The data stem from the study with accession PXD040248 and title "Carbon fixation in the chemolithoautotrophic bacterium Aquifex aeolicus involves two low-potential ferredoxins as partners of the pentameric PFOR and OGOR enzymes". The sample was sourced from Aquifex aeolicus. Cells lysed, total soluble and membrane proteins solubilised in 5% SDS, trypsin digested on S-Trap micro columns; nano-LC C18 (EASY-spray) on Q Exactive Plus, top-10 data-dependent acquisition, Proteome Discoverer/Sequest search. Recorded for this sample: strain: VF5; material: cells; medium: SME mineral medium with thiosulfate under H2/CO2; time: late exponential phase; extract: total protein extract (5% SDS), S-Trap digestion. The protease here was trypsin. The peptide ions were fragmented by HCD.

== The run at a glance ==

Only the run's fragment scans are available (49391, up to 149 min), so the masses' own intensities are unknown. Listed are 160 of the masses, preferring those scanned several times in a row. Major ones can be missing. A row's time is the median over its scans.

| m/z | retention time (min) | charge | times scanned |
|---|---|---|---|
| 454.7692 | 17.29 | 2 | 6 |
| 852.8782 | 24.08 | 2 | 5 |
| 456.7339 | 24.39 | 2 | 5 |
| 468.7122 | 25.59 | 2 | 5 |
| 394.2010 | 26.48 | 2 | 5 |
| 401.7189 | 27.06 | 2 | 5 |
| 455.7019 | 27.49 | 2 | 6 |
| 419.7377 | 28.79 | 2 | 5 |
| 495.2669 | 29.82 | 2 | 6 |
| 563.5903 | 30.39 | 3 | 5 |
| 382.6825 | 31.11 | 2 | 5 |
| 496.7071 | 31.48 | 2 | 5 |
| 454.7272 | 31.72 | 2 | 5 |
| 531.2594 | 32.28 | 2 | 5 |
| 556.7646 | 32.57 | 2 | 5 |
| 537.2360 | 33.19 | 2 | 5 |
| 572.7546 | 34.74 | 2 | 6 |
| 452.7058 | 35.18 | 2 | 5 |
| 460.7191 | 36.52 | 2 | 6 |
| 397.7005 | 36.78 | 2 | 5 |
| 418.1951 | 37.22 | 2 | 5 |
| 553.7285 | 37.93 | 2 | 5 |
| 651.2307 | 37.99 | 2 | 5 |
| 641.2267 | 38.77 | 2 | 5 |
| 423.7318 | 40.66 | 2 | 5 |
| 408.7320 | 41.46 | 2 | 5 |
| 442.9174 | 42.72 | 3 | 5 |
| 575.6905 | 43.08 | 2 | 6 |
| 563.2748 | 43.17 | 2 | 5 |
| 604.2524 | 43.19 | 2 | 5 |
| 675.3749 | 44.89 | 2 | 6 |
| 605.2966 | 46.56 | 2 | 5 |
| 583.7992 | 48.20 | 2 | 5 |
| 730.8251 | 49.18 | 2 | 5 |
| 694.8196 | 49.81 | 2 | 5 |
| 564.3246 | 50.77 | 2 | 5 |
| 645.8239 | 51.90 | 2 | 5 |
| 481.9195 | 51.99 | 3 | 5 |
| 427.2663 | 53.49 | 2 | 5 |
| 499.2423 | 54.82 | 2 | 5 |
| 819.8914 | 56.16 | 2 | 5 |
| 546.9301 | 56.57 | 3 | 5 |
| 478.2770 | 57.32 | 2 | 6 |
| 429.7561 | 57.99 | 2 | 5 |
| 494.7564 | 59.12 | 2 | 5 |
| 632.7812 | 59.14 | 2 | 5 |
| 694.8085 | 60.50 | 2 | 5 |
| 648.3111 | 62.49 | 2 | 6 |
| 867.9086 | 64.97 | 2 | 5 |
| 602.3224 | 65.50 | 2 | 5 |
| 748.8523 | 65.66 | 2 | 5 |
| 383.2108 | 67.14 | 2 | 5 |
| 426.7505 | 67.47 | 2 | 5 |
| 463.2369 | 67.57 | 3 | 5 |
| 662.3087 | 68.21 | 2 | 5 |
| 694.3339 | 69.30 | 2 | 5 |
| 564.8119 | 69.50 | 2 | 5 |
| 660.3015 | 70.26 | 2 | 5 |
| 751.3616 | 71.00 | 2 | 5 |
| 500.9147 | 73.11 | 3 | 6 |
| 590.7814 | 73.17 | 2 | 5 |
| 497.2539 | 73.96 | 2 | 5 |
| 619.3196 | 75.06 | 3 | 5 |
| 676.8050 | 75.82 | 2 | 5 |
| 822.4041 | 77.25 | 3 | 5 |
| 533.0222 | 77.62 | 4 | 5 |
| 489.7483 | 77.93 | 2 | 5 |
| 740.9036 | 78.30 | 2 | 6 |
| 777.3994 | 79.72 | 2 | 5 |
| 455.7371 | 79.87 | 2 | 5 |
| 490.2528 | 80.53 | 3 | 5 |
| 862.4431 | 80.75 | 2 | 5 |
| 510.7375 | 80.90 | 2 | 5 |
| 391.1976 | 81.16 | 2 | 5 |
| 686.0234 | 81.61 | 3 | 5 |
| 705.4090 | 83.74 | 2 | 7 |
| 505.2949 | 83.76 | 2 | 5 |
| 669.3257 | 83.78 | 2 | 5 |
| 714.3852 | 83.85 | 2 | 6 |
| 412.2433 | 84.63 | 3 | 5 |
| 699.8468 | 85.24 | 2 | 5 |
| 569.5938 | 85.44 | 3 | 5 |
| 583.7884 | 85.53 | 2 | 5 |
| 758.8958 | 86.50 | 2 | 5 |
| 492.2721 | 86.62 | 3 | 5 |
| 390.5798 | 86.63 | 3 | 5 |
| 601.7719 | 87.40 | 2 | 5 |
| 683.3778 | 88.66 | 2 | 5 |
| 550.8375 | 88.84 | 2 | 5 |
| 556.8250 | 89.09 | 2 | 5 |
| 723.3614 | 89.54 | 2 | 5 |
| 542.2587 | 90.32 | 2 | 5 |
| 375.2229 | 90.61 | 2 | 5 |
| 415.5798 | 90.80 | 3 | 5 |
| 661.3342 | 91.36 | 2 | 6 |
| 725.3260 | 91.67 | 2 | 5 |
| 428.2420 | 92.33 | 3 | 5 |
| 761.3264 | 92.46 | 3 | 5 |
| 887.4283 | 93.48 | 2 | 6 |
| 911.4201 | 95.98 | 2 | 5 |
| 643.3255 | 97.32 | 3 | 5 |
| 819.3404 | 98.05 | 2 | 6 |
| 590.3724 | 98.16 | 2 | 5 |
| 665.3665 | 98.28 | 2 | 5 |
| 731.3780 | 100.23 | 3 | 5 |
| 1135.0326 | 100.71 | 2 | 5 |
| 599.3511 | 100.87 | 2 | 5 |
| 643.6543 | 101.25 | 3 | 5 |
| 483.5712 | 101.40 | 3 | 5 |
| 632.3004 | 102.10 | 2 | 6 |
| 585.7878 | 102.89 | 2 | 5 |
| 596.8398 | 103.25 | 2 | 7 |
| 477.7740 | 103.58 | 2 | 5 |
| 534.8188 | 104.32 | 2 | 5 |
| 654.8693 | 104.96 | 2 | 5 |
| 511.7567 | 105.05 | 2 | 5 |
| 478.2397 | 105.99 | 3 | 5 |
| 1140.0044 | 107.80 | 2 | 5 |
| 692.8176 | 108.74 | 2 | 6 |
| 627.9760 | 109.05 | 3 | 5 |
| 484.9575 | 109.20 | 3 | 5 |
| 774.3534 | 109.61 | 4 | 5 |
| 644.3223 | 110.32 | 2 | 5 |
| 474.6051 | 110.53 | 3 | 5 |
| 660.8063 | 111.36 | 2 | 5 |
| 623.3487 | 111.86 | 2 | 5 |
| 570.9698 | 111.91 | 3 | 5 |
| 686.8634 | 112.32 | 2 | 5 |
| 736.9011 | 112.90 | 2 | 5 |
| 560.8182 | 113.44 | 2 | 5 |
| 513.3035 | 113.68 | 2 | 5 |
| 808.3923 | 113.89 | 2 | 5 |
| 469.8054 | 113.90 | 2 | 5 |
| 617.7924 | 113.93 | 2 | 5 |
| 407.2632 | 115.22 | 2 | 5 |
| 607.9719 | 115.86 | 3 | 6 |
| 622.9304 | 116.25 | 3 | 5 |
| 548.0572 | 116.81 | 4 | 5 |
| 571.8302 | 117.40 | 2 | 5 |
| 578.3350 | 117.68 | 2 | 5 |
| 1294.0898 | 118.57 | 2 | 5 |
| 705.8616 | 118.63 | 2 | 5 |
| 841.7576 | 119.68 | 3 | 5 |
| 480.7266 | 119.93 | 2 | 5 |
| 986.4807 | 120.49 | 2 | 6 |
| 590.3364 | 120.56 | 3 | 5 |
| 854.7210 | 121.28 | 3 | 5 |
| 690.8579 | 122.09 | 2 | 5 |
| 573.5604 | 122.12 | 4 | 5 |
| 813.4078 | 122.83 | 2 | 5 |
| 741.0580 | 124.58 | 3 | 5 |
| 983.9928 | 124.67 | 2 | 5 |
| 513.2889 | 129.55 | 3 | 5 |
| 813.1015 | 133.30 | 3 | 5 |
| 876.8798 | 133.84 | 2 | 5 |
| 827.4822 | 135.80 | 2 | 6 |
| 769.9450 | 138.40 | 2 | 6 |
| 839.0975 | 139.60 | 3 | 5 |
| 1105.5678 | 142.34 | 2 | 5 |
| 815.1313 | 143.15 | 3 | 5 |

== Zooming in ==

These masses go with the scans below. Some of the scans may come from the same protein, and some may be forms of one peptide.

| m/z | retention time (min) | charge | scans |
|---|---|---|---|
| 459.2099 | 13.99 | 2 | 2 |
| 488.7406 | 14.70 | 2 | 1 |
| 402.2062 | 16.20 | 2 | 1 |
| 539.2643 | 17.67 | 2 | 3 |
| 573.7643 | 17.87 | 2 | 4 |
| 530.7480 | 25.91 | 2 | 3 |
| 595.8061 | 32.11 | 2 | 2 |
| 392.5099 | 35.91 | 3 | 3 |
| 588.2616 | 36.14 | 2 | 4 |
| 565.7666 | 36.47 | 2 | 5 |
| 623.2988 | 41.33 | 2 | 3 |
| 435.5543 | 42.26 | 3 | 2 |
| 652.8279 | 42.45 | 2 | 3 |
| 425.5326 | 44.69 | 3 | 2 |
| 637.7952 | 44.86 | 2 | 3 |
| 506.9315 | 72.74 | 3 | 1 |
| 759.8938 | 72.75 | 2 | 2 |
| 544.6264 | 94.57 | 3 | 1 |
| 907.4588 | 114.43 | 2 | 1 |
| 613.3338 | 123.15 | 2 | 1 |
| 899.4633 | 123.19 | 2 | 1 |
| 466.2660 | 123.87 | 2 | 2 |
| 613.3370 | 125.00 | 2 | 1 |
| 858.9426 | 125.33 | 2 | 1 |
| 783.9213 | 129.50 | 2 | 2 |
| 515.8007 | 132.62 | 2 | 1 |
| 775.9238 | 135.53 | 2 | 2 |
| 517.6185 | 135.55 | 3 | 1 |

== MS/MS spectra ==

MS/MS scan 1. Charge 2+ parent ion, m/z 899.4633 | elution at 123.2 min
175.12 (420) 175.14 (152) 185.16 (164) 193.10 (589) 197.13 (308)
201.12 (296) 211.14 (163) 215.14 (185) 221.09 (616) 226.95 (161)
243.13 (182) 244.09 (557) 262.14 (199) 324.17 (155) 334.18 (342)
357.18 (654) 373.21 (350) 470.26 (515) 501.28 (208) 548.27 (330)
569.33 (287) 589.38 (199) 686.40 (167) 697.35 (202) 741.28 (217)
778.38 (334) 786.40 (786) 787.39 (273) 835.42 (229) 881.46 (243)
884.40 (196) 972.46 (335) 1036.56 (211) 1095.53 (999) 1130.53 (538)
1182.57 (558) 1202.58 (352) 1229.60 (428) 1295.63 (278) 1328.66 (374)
What each peak is: 786.40 is y7; 357.18 is b4; 244.09 is b3; 1130.53 is y11; 470.26 is b5; 1229.60 is y12; 175.12 is y1; 1328.66 is y13; 972.46 is y9; 569.33 is b6; 501.28 is y4; 884.40 is y8-NH3
Rank 1: DGAILVVSAADGPMPQTR
Certainty: almost certain
From: Elongation factor Tu (tufA, O66429)

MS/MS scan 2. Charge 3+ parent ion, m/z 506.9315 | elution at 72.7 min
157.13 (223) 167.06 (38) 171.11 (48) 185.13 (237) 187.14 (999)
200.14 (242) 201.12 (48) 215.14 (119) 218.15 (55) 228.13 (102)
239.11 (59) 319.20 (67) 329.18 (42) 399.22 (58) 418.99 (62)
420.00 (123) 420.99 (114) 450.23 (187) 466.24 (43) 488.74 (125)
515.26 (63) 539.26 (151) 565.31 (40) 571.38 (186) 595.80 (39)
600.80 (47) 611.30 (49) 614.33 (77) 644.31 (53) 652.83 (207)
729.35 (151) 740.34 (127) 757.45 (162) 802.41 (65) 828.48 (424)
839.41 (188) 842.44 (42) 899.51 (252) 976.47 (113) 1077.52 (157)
What each peak is: 187.14 is a2; 200.14 is y2-H2O; 652.83 is y11++; 839.41 is y7; 1077.52 is y9; 539.26 is y9++; 740.34 is y6; 488.74 is y8++; 215.14 is b2; 976.47 is y8; 228.13 is int. IN; 319.20 is y3; 239.11 is int. TH; 218.15 is y2; 644.31 is y11-NH3++; 611.30 is y5; 201.12 is y2-NH3; 600.80 is b10++; 466.24 is int. NITH; 329.18 is b3; 595.80 is y10++
Rank 1: TINITHVEYETAK
Certainty: almost certain
From: Elongation factor Tu (tufA, O66429)

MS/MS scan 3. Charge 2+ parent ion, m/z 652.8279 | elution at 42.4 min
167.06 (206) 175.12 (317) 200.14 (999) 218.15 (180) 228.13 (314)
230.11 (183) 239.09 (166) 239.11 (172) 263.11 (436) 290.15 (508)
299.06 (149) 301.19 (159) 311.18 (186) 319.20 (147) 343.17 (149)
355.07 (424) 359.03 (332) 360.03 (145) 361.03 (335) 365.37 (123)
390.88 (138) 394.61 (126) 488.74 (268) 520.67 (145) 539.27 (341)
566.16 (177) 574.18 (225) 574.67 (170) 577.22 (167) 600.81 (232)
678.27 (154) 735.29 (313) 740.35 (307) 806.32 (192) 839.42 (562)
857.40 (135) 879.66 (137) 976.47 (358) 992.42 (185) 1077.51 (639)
Against scan 2, the neutral mass is about 214.13 Da lighter. Shared peaks include scan 2's y2, y3, y6, y7, y8, y8++, y9 and y9++.
What each peak is: 200.14 is a2; 1077.51 is y9; 839.42 is y7; 976.47 is y8; 539.27 is y9++; 228.13 is b2; 740.35 is y6; 488.74 is y8++; 218.15 is y2; 239.11 is int. TH; 301.19 is a3; 319.20 is y3
Rank 1: NITHVEYETAK
Certainty: almost certain
From: Elongation factor Tu (tufA, O66429)

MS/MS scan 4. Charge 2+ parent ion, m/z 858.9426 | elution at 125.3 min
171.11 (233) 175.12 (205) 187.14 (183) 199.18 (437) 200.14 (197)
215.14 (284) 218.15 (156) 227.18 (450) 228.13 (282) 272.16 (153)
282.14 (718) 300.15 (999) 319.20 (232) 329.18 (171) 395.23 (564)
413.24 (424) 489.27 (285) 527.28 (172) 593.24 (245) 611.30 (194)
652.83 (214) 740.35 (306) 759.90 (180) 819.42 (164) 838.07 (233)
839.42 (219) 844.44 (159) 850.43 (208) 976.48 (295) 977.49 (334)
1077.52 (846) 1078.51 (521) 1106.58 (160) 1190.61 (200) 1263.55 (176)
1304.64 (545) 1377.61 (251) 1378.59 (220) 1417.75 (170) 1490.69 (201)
Against scan 2, the neutral mass is about 198.10 Da heavier. The peaks in common include scan 2's y2, y3, y5, y6, y7, y8, y9 and y11++. Moved by the same mass: that scan's b2 to 413.24 (b4 here), b3 to 527.28 (b5 here).
What each peak is: 300.15 is b3; 1077.52 is y9; 282.14 is b3-H2O; 395.23 is b4-H2O; 1304.64 is y11; 413.24 is b4; 740.35 is y6; 976.48 is y8; 489.27 is b9++; 215.14 is int. IT; 228.13 is int. IN; 171.11 is a2; 319.20 is y3; 839.42 is y7; 652.83 is y11++; 850.43 is prec-NH3++; 1190.61 is y10; 200.14 is y2-H2O; 611.30 is y5; 187.14 is int. IT-CO; 759.90 is y13++; 527.28 is b5; 329.18 is int. TIN; 1417.75 is y12; 1106.58 is b10; 218.15 is y2; 272.16 is a3
Rank 1: (fo)-GITINITHVEYETAK
Certainty: highly likely
From: Elongation factor Tu (tufA, O66429)

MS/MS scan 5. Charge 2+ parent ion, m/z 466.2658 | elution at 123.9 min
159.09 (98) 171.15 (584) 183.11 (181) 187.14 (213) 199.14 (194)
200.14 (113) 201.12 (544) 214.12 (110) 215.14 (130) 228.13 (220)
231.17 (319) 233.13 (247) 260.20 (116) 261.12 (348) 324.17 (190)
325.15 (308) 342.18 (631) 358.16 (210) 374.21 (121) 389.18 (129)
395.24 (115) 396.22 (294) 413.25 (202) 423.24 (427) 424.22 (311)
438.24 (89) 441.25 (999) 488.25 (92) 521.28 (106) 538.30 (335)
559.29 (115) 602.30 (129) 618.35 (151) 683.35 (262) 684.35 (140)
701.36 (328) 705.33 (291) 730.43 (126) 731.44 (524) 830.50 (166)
What each peak is: 441.25 is b4; 342.18 is b3; 423.24 is b4-H2O; 261.12 is int. PY; 538.30 is b5; 701.36 is b6; 231.17 is y2; 424.22 is b4-NH3; 325.15 is b3-NH3; 683.35 is b6-H2O; 233.13 is int. PY-CO; 228.13 is b2; 413.25 is a4; 324.17 is b3-H2O; 374.21 is int. PYI; 200.14 is a2; 214.12 is int. VN; 521.28 is b5-NH3
Rank 1: QVNVPYIV
Certainty: almost certain
From: Elongation factor Tu (tufA, O66429)

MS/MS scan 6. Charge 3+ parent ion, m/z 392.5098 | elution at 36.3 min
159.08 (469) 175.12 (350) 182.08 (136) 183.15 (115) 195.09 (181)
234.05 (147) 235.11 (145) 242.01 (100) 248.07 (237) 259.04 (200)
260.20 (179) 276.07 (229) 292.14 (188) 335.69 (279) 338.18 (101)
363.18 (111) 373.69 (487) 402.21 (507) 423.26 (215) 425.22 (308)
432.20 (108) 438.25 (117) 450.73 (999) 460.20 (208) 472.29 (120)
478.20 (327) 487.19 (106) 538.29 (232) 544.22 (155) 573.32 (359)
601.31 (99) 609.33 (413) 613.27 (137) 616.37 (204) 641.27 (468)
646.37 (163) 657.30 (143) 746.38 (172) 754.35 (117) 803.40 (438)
What each peak is: 450.73 is y8++; 402.21 is y7++; 373.69 is y6++; 641.27 is int. PGHADY; 803.40 is y7; 609.33 is y5; 478.20 is int. PGHAD; 248.07 is a2; 538.29 is y4; 276.07 is b2; 423.26 is y3; 292.14 is int. PGH; 195.09 is int. GH; 260.20 is y2; 746.38 is y6; 363.18 is int. PGHA; 487.19 is int. HADY
Rank 1: DC(cam)PGHADYIK
Certainty: almost certain
From: Elongation factor Tu (tufA, O66429)

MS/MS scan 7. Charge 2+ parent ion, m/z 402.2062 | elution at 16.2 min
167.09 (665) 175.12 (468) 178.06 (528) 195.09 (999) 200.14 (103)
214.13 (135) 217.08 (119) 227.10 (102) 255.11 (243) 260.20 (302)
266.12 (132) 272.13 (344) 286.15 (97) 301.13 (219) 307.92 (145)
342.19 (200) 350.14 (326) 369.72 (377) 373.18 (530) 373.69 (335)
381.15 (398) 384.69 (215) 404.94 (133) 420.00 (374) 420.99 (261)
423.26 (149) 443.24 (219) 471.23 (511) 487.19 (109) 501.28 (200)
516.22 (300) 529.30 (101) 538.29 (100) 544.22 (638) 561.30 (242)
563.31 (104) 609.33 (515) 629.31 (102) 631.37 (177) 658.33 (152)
Compared with scan 6, the neutral mass is about 372.11 Da lighter. Shared peaks include that scan's y2, y3, y4, y5 and y6++.
What each peak is: 195.09 is b2; 167.09 is a2; 544.22 is b5; 609.33 is y5; 381.15 is b4; 373.69 is y6++; 350.14 is int. ADY; 260.20 is y2; 516.22 is a5; 423.26 is y3; 266.12 is b3; 487.19 is int. HADY; 538.29 is y4
Rank 1: GHADYIK
Certainty: almost certain
From: Elongation factor Tu (tufA, O66429)

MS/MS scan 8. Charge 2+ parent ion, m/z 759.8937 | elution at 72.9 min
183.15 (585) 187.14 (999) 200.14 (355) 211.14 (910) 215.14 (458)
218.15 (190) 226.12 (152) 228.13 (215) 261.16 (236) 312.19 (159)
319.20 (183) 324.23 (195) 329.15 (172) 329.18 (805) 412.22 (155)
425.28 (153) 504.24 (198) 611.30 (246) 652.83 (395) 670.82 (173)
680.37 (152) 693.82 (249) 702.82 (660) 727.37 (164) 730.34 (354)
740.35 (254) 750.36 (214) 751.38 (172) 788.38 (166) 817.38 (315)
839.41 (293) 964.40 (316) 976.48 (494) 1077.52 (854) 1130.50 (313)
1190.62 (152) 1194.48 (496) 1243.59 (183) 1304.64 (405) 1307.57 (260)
The same neutral mass as scan 2, in a different charge state and at about the same time. Shared peaks include scan 2's y2, y3, y5, y6, y7, y8, y9 and y11++.
What each peak is: 187.14 is a2; 1077.52 is y9; 329.18 is b3; 976.48 is y8; 215.14 is b2; 1304.64 is y11; 652.83 is y11++; 200.14 is y2-H2O; 839.41 is y7; 740.35 is y6; 611.30 is y5; 228.13 is int. IN; 218.15 is y2; 319.20 is y3; 751.38 is prec-NH3++; 1190.62 is y10; 680.37 is b6
Rank 1: TINITHVEYETAK
Certainty: almost certain
From: Elongation factor Tu (tufA, O66429)

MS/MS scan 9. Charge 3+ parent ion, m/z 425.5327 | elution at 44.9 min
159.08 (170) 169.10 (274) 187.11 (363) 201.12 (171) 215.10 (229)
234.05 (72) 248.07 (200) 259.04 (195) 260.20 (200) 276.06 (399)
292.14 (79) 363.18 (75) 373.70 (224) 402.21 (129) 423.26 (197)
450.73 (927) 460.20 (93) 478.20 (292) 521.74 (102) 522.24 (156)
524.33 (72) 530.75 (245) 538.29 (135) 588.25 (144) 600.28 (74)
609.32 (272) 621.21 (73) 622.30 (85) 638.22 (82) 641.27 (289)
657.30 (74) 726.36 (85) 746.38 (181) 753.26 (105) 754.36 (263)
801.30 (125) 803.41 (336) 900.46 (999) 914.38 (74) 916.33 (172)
Compared with scan 6, this peptide measures about 99.07 Da heavier. The peaks in common include that scan's y3, y4, y5, y6, y6++, y7, y7++ and y8++.
What each peak is: 900.46 is y8; 450.73 is y8++; 276.06 is int. DC(cam); 187.11 is a2; 803.41 is y7; 478.20 is int. PGHAD; 641.27 is int. PGHADY; 609.32 is y5; 530.75 is y9++; 215.10 is b2; 373.70 is y6++; 248.07 is int. DC(cam)-CO; 260.20 is y2; 423.26 is y3; 746.38 is y6; 522.24 is y9-NH3++; 538.29 is y4; 402.21 is y7++; 521.74 is y9-H2O++; 292.14 is int. PGH; 363.18 is int. PGHA
Rank 1: VDC(cam)PGHADYIK
Certainty: almost certain
From: Elongation factor Tu (tufA, O66429)

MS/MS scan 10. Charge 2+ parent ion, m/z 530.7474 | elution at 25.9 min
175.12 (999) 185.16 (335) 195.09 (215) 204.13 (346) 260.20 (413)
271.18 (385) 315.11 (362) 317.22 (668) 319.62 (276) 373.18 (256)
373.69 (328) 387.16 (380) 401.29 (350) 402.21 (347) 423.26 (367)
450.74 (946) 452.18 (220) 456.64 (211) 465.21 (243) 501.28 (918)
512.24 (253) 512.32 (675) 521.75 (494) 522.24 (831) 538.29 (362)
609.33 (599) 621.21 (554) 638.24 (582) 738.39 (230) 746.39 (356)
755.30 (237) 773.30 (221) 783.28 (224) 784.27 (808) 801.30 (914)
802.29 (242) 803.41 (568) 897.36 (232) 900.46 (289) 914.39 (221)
Relative to scan 6, this peptide measures about 115.03 Da lighter. Recurring here: that scan's y3, y4, y5, y6, y6++, y7, y7++ and y8++.
What each peak is: 450.74 is y8++; 801.30 is b7; 522.24 is prec-NH3++; 609.33 is y5; 638.24 is b6; 803.41 is y7; 521.75 is prec-H2O++; 260.20 is y2; 423.26 is y3; 315.11 is b3; 538.29 is y4; 746.39 is y6; 402.21 is y7++; 373.69 is y6++; 900.46 is y8; 319.62 is b6++; 783.28 is b7-H2O; 773.30 is a7; 914.39 is b8; 452.18 is b4; 195.09 is int. GH
Rank 1: C(cam)PGHADYIK
Certainty: almost certain
From: Elongation factor Tu (tufA, O66429)

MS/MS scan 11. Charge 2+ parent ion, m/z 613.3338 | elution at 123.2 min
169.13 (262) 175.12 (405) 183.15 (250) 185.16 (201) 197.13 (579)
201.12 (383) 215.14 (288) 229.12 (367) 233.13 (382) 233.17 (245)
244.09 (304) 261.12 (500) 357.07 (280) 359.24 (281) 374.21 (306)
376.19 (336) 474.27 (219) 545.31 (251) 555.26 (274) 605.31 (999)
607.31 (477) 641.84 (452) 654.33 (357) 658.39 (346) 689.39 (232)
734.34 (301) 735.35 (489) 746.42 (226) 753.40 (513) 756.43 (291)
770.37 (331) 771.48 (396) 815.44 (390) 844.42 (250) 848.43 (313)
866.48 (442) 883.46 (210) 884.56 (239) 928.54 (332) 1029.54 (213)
What each peak is: 197.13 is b2; 753.40 is y6; 866.48 is y7; 654.33 is y5; 555.26 is y4; 169.13 is a2; 689.39 is y6-CH4SO; 1029.54 is y8
Rank 1: VPYIVVFM(ox)NK
Certainty: almost certain
From: Elongation factor Tu (tufA, O66429)

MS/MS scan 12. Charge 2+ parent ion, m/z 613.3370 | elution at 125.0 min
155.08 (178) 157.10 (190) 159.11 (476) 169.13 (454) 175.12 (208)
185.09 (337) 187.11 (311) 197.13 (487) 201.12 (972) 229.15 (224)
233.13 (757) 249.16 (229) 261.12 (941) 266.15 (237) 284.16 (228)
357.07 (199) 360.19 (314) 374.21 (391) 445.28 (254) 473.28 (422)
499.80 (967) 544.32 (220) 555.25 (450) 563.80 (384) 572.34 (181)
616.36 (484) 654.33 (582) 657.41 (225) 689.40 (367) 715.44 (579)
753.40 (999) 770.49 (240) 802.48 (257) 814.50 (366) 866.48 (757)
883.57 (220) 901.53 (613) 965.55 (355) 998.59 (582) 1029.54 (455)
Same precursor as scan 11, but 2 min later. The peaks in common include scan 11's b2, y4, y5, y6, y7 and y8.
What each peak is: 753.40 is y6; 866.48 is y7; 654.33 is y5; 197.13 is b2; 1029.54 is y8; 169.13 is a2; 555.25 is y4; 473.28 is b4; 374.21 is int. PYI; 563.80 is y9++; 689.40 is y6-CH4SO; 965.55 is y8-CH4SO; 360.19 is b3; 802.48 is y7-CH4SO; 445.28 is a4; 572.34 is b5
Rank 1: VPYIVVFM(ox)NK
Certainty: almost certain
From: Elongation factor Tu (tufA, O66429)

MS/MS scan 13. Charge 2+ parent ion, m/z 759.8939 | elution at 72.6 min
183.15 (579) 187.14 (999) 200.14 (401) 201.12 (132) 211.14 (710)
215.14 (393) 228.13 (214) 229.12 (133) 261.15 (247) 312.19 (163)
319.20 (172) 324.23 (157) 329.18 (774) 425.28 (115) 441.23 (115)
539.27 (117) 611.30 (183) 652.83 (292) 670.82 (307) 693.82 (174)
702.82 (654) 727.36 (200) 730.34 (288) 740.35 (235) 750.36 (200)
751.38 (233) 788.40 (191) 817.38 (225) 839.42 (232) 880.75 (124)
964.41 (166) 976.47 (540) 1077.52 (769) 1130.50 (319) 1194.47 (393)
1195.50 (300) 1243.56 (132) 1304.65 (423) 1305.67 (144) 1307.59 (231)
The same precursor as scan 8 and at about the same time. Shared peaks include scan 8's y3, y5, y6, y7, y8, y9, y11 and y11++.
What each peak is: 187.14 is a2; 329.18 is b3; 1077.52 is y9; 976.47 is y8; 1304.65 is y11; 200.14 is y2-H2O; 215.14 is b2; 652.83 is y11++; 740.35 is y6; 751.38 is prec-NH3++; 839.42 is y7; 228.13 is int. IN; 611.30 is y5; 319.20 is y3; 229.12 is int. VE; 201.12 is y2-NH3; 539.27 is y9++
Rank 1: TINITHVEYETAK
Certainty: almost certain
From: Elongation factor Tu (tufA, O66429)

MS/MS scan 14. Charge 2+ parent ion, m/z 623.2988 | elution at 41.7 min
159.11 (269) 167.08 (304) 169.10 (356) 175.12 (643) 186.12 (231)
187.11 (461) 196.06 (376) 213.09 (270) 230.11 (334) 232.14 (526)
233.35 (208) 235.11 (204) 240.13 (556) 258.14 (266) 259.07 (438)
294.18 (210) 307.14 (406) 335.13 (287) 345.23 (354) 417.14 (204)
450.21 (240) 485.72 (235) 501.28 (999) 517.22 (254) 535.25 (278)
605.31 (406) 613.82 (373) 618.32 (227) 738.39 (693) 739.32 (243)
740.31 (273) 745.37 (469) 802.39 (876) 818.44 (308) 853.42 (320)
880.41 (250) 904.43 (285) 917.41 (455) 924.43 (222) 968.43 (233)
What each peak is: 501.28 is y4; 802.39 is y7; 738.39 is y7-CH4SO; 175.12 is y1; 240.13 is b3-H2O; 745.37 is y6; 187.11 is b2; 917.41 is y8; 169.10 is b2-H2O; 230.11 is int. QT; 853.42 is y8-CH4SO; 159.11 is a2; 258.14 is b3; 450.21 is y8-H2O++; 485.72 is y9-H2O++; 417.14 is int. DGPM(ox)
Rank 1: VSAADGPM(ox)PQTR
Certainty: almost certain
From: Elongation factor Tu (tufA, O66429)

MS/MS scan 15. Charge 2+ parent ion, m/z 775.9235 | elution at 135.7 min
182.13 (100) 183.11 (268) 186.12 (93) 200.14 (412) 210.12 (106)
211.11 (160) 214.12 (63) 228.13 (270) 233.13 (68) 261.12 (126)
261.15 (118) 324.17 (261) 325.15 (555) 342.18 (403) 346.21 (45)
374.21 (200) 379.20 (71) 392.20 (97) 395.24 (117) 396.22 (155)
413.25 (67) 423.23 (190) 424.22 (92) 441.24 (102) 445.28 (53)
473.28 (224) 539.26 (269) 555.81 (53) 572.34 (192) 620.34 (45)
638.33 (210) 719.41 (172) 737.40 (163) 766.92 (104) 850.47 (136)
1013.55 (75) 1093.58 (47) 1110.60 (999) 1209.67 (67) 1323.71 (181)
Compared with scan 5, the neutral mass is about 619.32 Da heavier. The peaks in common include scan 5's b2, b3 and b4.
What each peak is: 1110.60 is y9; 325.15 is b3-NH3; 200.14 is a2; 342.18 is b3; 228.13 is b2; 539.26 is y4; 324.17 is b3-H2O; 473.28 is int. VPYI; 638.33 is y5; 374.21 is int. PYI; 572.34 is int. PYIVV; 423.23 is b4-H2O; 1323.71 is y11; 719.41 is int. PYIVVF; 737.40 is y6; 211.11 is b2-NH3; 261.12 is int. PY; 261.15 is y2; 210.12 is b2-H2O; 766.92 is prec-H2O++; 441.24 is b4; 392.20 is y3; 186.12 is int. VN-CO; 424.22 is b4-NH3; 1013.55 is y8; 233.13 is int. PY-CO; 413.25 is a4; 1209.67 is y10; 214.12 is int. VN; 555.81 is y9++; 1093.58 is y9-NH3; 346.21 is int. VVF
Rank 1: QVNVPYIVVFMNK
Certainty: almost certain
From: Elongation factor Tu (tufA, O66429)

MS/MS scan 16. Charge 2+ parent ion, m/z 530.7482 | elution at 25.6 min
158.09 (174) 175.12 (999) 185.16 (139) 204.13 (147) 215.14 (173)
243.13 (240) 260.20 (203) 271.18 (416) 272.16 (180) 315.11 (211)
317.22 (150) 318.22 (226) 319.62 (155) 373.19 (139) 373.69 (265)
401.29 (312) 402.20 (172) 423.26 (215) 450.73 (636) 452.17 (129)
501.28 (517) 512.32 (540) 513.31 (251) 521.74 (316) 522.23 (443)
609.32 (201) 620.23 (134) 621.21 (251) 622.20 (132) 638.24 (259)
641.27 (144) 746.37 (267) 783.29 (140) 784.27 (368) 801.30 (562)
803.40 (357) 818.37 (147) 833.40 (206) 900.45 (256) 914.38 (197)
Same precursor as scan 10 and at about the same time. The peaks in common include scan 10's y3, y5, y6, y6++, y7, y7++, y8 and y8++.
What each peak is: 450.73 is y8++; 801.30 is b7; 522.23 is prec-NH3++; 803.40 is y7; 521.74 is prec-H2O++; 746.37 is y6; 373.69 is y6++; 638.24 is b6; 900.45 is y8; 423.26 is y3; 315.11 is b3; 260.20 is y2; 609.32 is y5; 914.38 is b8; 402.20 is y7++; 319.62 is b6++; 641.27 is int. PGHADY; 783.29 is b7-H2O; 620.23 is b6-H2O; 452.17 is b4
Rank 1: C(cam)PGHADYIK
Certainty: almost certain
From: Elongation factor Tu (tufA, O66429)

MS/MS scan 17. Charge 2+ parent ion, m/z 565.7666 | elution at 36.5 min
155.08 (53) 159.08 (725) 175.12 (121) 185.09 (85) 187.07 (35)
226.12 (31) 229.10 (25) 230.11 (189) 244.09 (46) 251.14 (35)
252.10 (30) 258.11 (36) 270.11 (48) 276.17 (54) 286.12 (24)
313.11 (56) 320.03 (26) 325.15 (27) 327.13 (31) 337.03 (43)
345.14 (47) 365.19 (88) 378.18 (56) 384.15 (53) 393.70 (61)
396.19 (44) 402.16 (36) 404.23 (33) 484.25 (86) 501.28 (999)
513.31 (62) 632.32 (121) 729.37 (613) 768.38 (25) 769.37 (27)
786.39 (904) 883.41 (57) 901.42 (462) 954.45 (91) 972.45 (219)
Compared with scan 1, this peptide measures about 667.39 Da lighter. Recurring here: scan 1's y1, y4, y7 and y9.
What each peak is: 501.28 is y4; 786.39 is y7; 159.08 is b2; 729.37 is y6; 901.42 is y8; 972.45 is y9; 230.11 is b3; 175.12 is y1; 632.32 is y5; 954.45 is y9-H2O; 365.19 is y6++; 484.25 is y4-NH3; 393.70 is y7++; 883.41 is y8-H2O; 276.17 is y2; 155.08 is int. GP; 384.15 is b5-H2O; 270.11 is int. DGP; 345.14 is b4; 244.09 is int. ADG; 258.11 is int. AAD; 402.16 is b5; 187.07 is int. AD; 404.23 is y3; 327.13 is b4-H2O; 226.12 is int. PQ; 769.37 is y7-NH3; 229.10 is int. PM; 768.38 is y7-H2O; 286.12 is int. GPM
Rank 1: SAADGPMPQTR
Certainty: almost certain
From: Elongation factor Tu (tufA, O66429)

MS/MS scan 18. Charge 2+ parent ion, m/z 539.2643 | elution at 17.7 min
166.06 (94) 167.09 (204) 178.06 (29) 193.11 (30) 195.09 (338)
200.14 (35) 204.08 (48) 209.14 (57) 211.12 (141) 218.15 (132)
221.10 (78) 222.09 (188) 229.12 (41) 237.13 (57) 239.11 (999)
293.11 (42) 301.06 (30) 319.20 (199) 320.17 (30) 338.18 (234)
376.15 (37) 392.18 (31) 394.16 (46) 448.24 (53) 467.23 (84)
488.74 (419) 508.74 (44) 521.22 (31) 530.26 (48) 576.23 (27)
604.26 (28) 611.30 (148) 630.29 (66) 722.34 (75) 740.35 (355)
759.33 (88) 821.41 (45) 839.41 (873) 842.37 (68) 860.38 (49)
Relative to scan 3, this peptide measures about 227.13 Da lighter. Recurring here: that scan's y2, y3, y6, y7 and y8++.
What each peak is: 239.11 is b2; 839.41 is y7; 488.74 is y8++; 740.35 is y6; 338.18 is b3; 319.20 is y3; 611.30 is y5; 211.12 is a2; 218.15 is y2; 759.33 is b6; 467.23 is b4; 221.10 is b2-H2O; 722.34 is y6-H2O; 842.37 is b7-H2O; 630.29 is b5; 237.13 is int. HV; 209.14 is int. HV-CO; 448.24 is y4; 860.38 is b7; 530.26 is prec-H2O++; 821.41 is y7-H2O; 293.11 is int. EY; 229.12 is int. VE; 200.14 is y2-H2O; 392.18 is int. VEY; 521.22 is int. VEYE; 320.17 is b3-H2O
Rank 1: THVEYETAK
Certainty: almost certain
From: Elongation factor Tu (tufA, O66429)

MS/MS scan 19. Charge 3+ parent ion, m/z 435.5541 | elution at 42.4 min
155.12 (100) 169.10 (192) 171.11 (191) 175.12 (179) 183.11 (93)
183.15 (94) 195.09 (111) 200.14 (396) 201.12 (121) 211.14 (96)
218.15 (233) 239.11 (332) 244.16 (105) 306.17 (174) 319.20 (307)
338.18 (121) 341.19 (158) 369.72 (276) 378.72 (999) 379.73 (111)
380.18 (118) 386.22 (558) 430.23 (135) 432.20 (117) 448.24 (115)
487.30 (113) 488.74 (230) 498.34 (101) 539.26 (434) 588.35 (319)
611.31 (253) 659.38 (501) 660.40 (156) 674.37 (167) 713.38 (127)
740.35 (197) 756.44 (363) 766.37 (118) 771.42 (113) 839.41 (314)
The same neutral mass as scan 3, at another charge and at about the same time. Recurring here: scan 3's y2, y3, y6, y7, y8++ and y9++.
What each peak is: 539.26 is y9++; 200.14 is a2; 839.41 is y7; 319.20 is y3; 611.31 is y5; 218.15 is y2; 488.74 is y8++; 740.35 is y6; 430.23 is y4-H2O; 338.18 is int. THV; 201.12 is y2-NH3; 448.24 is y4
Rank 1: NITHVEYETAK
Certainty: almost certain
From: Elongation factor Tu (tufA, O66429)

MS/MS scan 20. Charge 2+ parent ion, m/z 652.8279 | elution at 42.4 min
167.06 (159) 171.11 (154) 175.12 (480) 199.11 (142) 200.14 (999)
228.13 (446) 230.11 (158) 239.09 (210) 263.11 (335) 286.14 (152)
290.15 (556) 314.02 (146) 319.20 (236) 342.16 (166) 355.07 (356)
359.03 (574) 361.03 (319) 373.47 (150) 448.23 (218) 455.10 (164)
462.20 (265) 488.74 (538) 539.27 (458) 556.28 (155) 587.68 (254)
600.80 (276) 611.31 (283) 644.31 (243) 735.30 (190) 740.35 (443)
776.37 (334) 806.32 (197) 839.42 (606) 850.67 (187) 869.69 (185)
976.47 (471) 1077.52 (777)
Same precursor as scan 3 and at about the same time. Shared peaks include that scan's b2, y3, y6, y7, y8, y8++, y9 and y9++.
What each peak is: 200.14 is a2; 1077.52 is y9; 839.42 is y7; 488.74 is y8++; 976.47 is y8; 539.27 is y9++; 228.13 is b2; 740.35 is y6; 611.31 is y5; 644.31 is prec-NH3++; 319.20 is y3; 448.23 is y4
Rank 1: NITHVEYETAK
Certainty: almost certain
From: Elongation factor Tu (tufA, O66429)

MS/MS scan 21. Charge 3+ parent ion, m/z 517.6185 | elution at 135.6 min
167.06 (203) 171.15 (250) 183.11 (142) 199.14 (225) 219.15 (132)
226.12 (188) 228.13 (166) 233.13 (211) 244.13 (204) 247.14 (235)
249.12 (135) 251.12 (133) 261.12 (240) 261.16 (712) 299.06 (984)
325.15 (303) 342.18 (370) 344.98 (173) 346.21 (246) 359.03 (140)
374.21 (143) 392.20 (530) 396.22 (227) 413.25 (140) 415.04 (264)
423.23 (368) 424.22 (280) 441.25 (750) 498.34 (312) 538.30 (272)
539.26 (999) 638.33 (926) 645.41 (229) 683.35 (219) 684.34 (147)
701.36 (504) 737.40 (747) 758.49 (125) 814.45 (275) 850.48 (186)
The same neutral mass as scan 15, at another charge and at about the same time. The peaks in common include that scan's b2, b3, b4, y2, y3, y4, y5 and y6.
What each peak is: 539.26 is y4; 638.33 is y5; 441.25 is b4; 737.40 is y6; 261.16 is y2; 392.20 is y3; 701.36 is b6; 342.18 is b3; 423.23 is b4-H2O; 325.15 is b3-NH3; 424.22 is b4-NH3; 814.45 is b7; 538.30 is b5; 171.15 is int. VV-CO; 346.21 is int. VVF; 261.12 is int. PY; 247.14 is int. VF; 199.14 is int. VV; 683.35 is b6-H2O; 233.13 is int. PY-CO; 244.13 is y2-NH3; 850.48 is y7; 228.13 is b2; 374.21 is int. PYI; 413.25 is a4; 219.15 is int. VF-CO
Rank 1: QVNVPYIVVFMNK
Certainty: almost certain
From: Elongation factor Tu (tufA, O66429)

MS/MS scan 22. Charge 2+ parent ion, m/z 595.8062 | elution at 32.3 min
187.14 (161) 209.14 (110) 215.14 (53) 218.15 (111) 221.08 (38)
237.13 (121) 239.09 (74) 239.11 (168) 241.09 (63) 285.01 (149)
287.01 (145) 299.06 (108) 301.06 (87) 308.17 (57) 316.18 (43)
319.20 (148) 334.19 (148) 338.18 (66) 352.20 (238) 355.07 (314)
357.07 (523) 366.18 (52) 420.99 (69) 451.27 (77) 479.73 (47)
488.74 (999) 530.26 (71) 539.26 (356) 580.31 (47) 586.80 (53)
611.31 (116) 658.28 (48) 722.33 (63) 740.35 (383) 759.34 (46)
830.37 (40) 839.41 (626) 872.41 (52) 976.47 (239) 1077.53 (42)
Compared with scan 18, this peptide measures about 113.08 Da heavier. The peaks in common include scan 18's y2, y3, y5, y6, y7 and y8++. Shifted by that mass: scan 18's b2 to 352.20 (b3 here), b3 to 451.27 (b4 here), b4 to 580.31 (b5 here), b6 to 872.41 (b7 here).
What each peak is: 488.74 is y8++; 839.41 is y7; 740.35 is y6; 539.26 is y9++; 976.47 is y8; 352.20 is b3; 239.11 is int. TH; 187.14 is a2; 319.20 is y3; 334.19 is b3-H2O; 237.13 is int. HV; 611.31 is y5; 218.15 is y2; 209.14 is int. HV-CO; 451.27 is b4; 530.26 is y9-H2O++; 338.18 is int. THV; 722.33 is y6-H2O; 586.80 is prec-H2O++; 215.14 is b2; 872.41 is b7; 366.18 is int. HVE; 580.31 is b5; 479.73 is y8-H2O++; 1077.53 is y9
Rank 1: ITHVEYETAK
Certainty: almost certain
From: Elongation factor Tu (tufA, O66429)

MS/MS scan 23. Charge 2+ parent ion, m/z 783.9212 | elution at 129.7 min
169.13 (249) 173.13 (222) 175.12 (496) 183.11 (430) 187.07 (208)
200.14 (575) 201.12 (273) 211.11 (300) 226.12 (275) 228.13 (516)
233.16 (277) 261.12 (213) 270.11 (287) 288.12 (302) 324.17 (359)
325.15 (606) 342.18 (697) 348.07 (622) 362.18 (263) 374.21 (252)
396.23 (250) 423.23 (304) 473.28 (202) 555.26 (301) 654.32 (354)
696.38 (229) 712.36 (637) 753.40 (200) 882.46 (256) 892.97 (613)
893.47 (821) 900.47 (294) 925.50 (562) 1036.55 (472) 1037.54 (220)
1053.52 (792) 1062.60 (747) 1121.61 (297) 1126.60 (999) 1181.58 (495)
Compared with scan 21, this peptide measures about 15.99 Da heavier. The peaks in common include scan 21's b2 and b3. Shifted by that mass: that scan's y4 to 555.26, y5 to 654.32, y6 to 753.40.
What each peak is: 1126.60 is y9; 1062.60 is y9-CH4SO; 342.18 is b3; 325.15 is b3-NH3; 200.14 is a2; 228.13 is b2; 324.17 is b3-H2O; 654.32 is y5; 423.23 is b4-H2O; 555.26 is y4; 211.11 is b2-NH3; 374.21 is int. PYI; 473.28 is int. VPYI; 753.40 is y6
Rank 1: QVNVPYIVVFM(ox)NK
Certainty: almost certain
From: Elongation factor Tu (tufA, O66429)
Another precursor seems to contribute: GETVQGNWFFQVR [z=2] - 175.12 is y1; 187.07 is b2; 288.12 is b3; 696.38 is y5; 882.46 is y6; 1053.52 is y8; 1181.58 is y9

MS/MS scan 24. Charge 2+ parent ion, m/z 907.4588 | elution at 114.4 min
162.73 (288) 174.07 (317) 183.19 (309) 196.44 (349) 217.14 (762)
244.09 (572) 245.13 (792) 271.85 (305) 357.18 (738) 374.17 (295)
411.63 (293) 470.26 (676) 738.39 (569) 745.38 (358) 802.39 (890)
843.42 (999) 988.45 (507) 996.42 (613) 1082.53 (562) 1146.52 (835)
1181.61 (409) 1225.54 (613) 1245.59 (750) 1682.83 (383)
Compared with scan 1, the neutral mass is about 15.99 Da heavier. The peaks in common include scan 1's b3, b4 and b5. Shifted by that mass: scan 1's y7 to 802.39, y9 to 988.45, y11 to 1146.52, y12 to 1245.59.
What each peak is: 802.39 is y7; 1146.52 is y11; 1245.59 is y12; 357.18 is b4; 470.26 is b5; 244.09 is b3; 738.39 is y7-CH4SO; 1082.53 is y11-CH4SO; 988.45 is y9
Rank 1: DGAILVVSAADGPM(ox)PQTR
Certainty: highly likely
From: Elongation factor Tu (tufA, O66429)

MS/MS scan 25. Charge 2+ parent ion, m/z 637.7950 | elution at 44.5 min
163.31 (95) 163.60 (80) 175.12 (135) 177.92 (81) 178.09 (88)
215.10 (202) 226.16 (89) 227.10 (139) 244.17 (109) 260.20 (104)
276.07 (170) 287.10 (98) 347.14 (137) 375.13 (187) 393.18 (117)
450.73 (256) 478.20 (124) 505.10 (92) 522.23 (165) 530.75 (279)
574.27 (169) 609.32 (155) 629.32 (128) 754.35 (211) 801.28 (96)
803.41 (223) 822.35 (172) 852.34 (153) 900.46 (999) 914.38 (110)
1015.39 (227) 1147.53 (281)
Same neutral mass as scan 9, at another charge and at about the same time. Recurring here: that scan's b2, y2, y5, y7, y8, y8++ and y9++.
What each peak is: 900.46 is y8; 530.75 is y9++; 450.73 is y8++; 1015.39 is b9; 803.41 is y7; 215.10 is b2; 375.13 is b3; 276.07 is int. DC(cam); 522.23 is y9-NH3++; 609.32 is y5; 852.34 is b8; 347.14 is a3; 478.20 is int. PGHAD; 260.20 is y2
Rank 1: VDC(cam)PGHADYIK
Certainty: almost certain
From: Elongation factor Tu (tufA, O66429)

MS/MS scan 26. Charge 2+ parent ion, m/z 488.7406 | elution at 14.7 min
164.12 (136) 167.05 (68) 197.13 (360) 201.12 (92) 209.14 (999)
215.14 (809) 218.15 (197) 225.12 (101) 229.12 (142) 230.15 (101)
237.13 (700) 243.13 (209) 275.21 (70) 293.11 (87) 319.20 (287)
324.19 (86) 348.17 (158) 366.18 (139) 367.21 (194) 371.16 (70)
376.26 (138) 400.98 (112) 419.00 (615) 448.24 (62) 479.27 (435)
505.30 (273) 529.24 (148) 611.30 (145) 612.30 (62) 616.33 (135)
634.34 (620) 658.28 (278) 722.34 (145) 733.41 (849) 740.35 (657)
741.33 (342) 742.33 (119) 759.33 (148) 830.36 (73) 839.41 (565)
Relative to scan 18, the neutral mass is about 101.05 Da lighter. The peaks in common include that scan's y2, y3, y4, y5, y6 and y7. Shifted by that mass: scan 18's b3 to 237.13 (b2 here), b4 to 366.18 (b3 here), b5 to 529.24 (b4 here), b6 to 658.28 (b5 here), b7 to 759.33 (b6 here).
What each peak is: 209.14 is a2; 237.13 is b2; 740.35 is y6; 839.41 is y7; 319.20 is y3; 658.28 is b5; 218.15 is y2; 348.17 is b3-H2O; 759.33 is b6; 529.24 is b4; 611.30 is y5; 722.34 is y6-H2O; 229.12 is int. VE; 366.18 is b3; 201.12 is y2-NH3; 293.11 is int. EY; 830.36 is b7; 371.16 is b6-H2O++; 448.24 is y4
Rank 1: HVEYETAK
Certainty: almost certain
From: Elongation factor Tu (tufA, O66429)

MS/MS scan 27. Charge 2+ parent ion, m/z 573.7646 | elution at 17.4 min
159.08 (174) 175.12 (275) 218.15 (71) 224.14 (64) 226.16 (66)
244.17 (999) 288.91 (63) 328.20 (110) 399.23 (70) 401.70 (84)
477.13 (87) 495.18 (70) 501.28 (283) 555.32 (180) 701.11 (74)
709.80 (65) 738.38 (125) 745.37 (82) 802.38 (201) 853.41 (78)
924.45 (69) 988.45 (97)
Relative to scan 17, this peptide measures about 16.00 Da heavier. Shared peaks include scan 17's b2, y1 and y4. Shifted by that mass, divided by the ion's charge: that scan's y6 to 745.37, y7 to 802.38, y7++ to 401.70, y9 to 988.45.
What each peak is: 501.28 is y4; 175.12 is y1; 802.38 is y7; 159.08 is b2; 738.38 is y7-CH4SO; 988.45 is y9; 401.70 is y7++; 745.37 is y6; 853.41 is y8-CH4SO; 924.45 is y9-CH4SO
Rank 1: SAADGPM(ox)PQTR
Certainty: almost certain
From: Elongation factor Tu (tufA, O66429)

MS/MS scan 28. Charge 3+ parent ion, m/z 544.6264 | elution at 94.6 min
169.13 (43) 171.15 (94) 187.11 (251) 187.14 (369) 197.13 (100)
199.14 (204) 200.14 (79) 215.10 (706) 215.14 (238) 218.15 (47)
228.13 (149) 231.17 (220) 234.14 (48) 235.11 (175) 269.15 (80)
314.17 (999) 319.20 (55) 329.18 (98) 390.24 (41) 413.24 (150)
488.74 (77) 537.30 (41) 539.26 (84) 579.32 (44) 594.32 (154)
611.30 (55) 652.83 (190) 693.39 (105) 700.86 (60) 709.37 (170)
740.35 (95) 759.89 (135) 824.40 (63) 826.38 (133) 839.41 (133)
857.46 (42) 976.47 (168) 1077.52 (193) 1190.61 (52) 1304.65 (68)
Against scan 13, this peptide measures about 113.08 Da heavier. The peaks in common include that scan's y5, y6, y7, y8, y9, y9++, y11 and y11++.
What each peak is: 187.14 is a2; 215.14 is b2; 1077.52 is y9; 652.83 is y11++; 709.37 is y12++; 976.47 is y8; 759.89 is y13++; 839.41 is y7; 197.13 is b2-H2O; 329.18 is int. TIN; 740.35 is y6; 539.26 is y9++; 200.14 is y2-H2O; 488.74 is y8++; 1304.65 is y11; 319.20 is y3; 611.30 is y5; 1190.61 is y10; 218.15 is y2
Rank 1: ITINITHVEYETAK
Certainty: almost certain
From: Elongation factor Tu (tufA, O66429)

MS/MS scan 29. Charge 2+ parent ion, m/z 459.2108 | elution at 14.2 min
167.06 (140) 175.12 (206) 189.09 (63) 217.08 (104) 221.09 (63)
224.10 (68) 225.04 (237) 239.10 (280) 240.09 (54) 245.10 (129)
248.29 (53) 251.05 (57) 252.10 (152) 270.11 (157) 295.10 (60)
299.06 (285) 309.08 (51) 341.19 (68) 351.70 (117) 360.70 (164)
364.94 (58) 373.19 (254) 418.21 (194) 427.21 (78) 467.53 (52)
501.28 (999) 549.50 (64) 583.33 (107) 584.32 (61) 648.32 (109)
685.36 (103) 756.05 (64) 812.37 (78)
What each peak is: 501.28 is y4; 373.19 is y6++; 175.12 is y1; 270.11 is b3; 252.10 is b3-H2O; 648.32 is y5; 427.21 is prec-CH4SO++; 341.19 is y6-CH4SO++
Rank 1: DGPM(ox)PQTR
Certainty: almost certain
From: Elongation factor Tu (tufA, O66429)

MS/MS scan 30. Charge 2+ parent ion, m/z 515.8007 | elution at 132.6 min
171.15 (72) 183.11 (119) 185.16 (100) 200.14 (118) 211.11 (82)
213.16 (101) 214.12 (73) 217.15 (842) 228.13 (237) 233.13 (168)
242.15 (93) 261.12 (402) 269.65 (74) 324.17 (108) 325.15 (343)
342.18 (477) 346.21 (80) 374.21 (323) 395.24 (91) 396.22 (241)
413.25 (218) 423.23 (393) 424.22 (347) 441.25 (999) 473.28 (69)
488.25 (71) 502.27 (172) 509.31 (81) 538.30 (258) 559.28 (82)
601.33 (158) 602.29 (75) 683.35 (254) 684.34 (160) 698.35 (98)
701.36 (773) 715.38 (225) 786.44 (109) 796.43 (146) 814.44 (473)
Relative to scan 5, the neutral mass is about 99.07 Da heavier. The peaks in common include that scan's b2, b3, b4, b5 and b6.
What each peak is: 441.25 is b4; 217.15 is y2; 701.36 is b6; 342.18 is b3; 814.44 is b7; 261.12 is int. PY; 423.23 is b4-H2O; 424.22 is b4-NH3; 325.15 is b3-NH3; 374.21 is int. PYI; 538.30 is b5; 683.35 is b6-H2O; 228.13 is b2; 413.25 is a4; 233.13 is int. PY-CO; 796.43 is b7-H2O; 200.14 is a2; 786.44 is y7-NH3; 324.17 is b3-H2O; 213.16 is int. IV; 185.16 is int. IV-CO; 211.11 is b2-NH3; 214.12 is int. VN; 473.28 is int. VPYI
Rank 1: QVNVPYIVV
Certainty: almost certain
From: Elongation factor Tu (tufA, O66429)

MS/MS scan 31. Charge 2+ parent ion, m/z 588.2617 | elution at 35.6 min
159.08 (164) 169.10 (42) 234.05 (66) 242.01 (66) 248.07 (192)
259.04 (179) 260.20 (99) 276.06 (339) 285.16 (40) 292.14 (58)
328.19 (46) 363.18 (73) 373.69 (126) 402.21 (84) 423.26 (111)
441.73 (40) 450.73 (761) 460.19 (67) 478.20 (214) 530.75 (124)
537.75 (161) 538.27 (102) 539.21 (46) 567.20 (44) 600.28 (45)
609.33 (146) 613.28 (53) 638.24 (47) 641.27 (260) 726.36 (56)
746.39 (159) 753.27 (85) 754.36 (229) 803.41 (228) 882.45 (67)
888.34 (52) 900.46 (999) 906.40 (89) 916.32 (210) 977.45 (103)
Same neutral mass as scan 6, in a different charge state. Shared peaks include scan 6's y2, y3, y5, y6, y6++, y7, y7++ and y8++.
What each peak is: 900.46 is y8; 450.73 is y8++; 276.06 is b2; 641.27 is int. PGHADY; 803.41 is y7; 478.20 is int. PGHAD; 916.32 is b8; 248.07 is a2; 746.39 is y6; 609.33 is y5; 373.69 is y6++; 530.75 is y9++; 423.26 is y3; 260.20 is y2; 753.27 is b7; 402.21 is y7++; 363.18 is int. PGHA; 882.45 is y8-H2O; 292.14 is int. PGH; 638.24 is b6; 539.21 is a5; 567.20 is b5; 441.73 is y8-H2O++
Rank 1: DC(cam)PGHADYIK
Certainty: almost certain
From: Elongation factor Tu (tufA, O66429)

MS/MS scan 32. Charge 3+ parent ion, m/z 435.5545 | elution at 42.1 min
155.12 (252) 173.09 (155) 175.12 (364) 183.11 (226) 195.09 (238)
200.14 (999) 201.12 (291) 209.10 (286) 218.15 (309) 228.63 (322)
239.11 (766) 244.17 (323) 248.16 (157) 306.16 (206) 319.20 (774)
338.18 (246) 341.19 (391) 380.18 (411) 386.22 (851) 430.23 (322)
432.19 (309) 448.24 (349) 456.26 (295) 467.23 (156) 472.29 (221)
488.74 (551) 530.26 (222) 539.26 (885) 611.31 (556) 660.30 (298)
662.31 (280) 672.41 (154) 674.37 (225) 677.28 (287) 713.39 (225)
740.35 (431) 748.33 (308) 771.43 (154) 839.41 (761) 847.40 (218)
Same neutral mass as scan 3, in a different charge state and at about the same time. Recurring here: that scan's y2, y3, y6, y7, y8++ and y9++.
What each peak is: 200.14 is a2; 539.26 is y9++; 319.20 is y3; 239.11 is int. TH; 839.41 is y7; 611.31 is y5; 488.74 is y8++; 740.35 is y6; 448.24 is y4; 430.23 is y4-H2O; 218.15 is y2; 201.12 is y2-NH3; 338.18 is int. THV; 530.26 is y9-H2O++; 467.23 is int. THVE; 173.09 is int. TA
Rank 1: NITHVEYETAK
Certainty: almost certain
From: Elongation factor Tu (tufA, O66429)

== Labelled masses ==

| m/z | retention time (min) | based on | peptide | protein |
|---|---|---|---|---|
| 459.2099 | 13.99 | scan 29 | DGPM(ox)PQTR | tufA |
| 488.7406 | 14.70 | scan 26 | HVEYETAK | tufA |
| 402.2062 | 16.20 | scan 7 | GHADYIK | tufA |
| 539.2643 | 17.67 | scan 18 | THVEYETAK | tufA |
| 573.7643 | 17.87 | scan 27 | SAADGPM(ox)PQTR | tufA |
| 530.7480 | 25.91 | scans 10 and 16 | C(cam)PGHADYIK | tufA |
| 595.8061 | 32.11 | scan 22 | ITHVEYETAK | tufA |
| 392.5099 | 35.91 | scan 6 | DC(cam)PGHADYIK | tufA |
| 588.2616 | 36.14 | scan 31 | DC(cam)PGHADYIK | tufA |
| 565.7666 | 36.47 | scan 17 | SAADGPMPQTR | tufA |
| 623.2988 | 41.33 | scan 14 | VSAADGPM(ox)PQTR | tufA |
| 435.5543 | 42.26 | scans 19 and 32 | NITHVEYETAK | tufA |
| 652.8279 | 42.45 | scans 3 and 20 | NITHVEYETAK | tufA |
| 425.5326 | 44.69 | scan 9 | VDC(cam)PGHADYIK | tufA |
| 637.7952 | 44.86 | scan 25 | VDC(cam)PGHADYIK | tufA |
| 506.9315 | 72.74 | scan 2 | TINITHVEYETAK | tufA |
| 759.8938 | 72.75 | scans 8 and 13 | TINITHVEYETAK | tufA |
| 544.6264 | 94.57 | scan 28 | ITINITHVEYETAK | tufA |
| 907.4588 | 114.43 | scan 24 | DGAILVVSAADGPM(ox)PQTR | tufA |
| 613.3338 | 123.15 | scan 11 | VPYIVVFM(ox)NK | tufA |
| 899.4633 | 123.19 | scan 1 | DGAILVVSAADGPMPQTR | tufA |
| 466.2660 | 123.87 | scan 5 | QVNVPYIV | tufA |
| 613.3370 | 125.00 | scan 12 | VPYIVVFM(ox)NK | tufA |
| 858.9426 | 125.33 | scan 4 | (fo)-GITINITHVEYETAK | tufA |
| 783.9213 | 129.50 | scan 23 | QVNVPYIVVFM(ox)NK | tufA |
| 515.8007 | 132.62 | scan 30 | QVNVPYIVV | tufA |
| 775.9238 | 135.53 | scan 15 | QVNVPYIVVFMNK | tufA |
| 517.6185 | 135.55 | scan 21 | QVNVPYIVVFMNK | tufA |

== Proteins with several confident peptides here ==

- Scans 1, 2, 3, 4, 5, 6, 7, 8, 9, 10, 11, 12, 13, 14, 15, 16, 17, 18, 19, 20, 21, 22, 23, 24, 25, 26, 27, 28, 29, 30, 31 and 32: 19 peptides of Elongation factor Tu (tufA, O66429). These scans cover residues 64-78, 84-94, 104-121 and 129-141 of its 405 residues.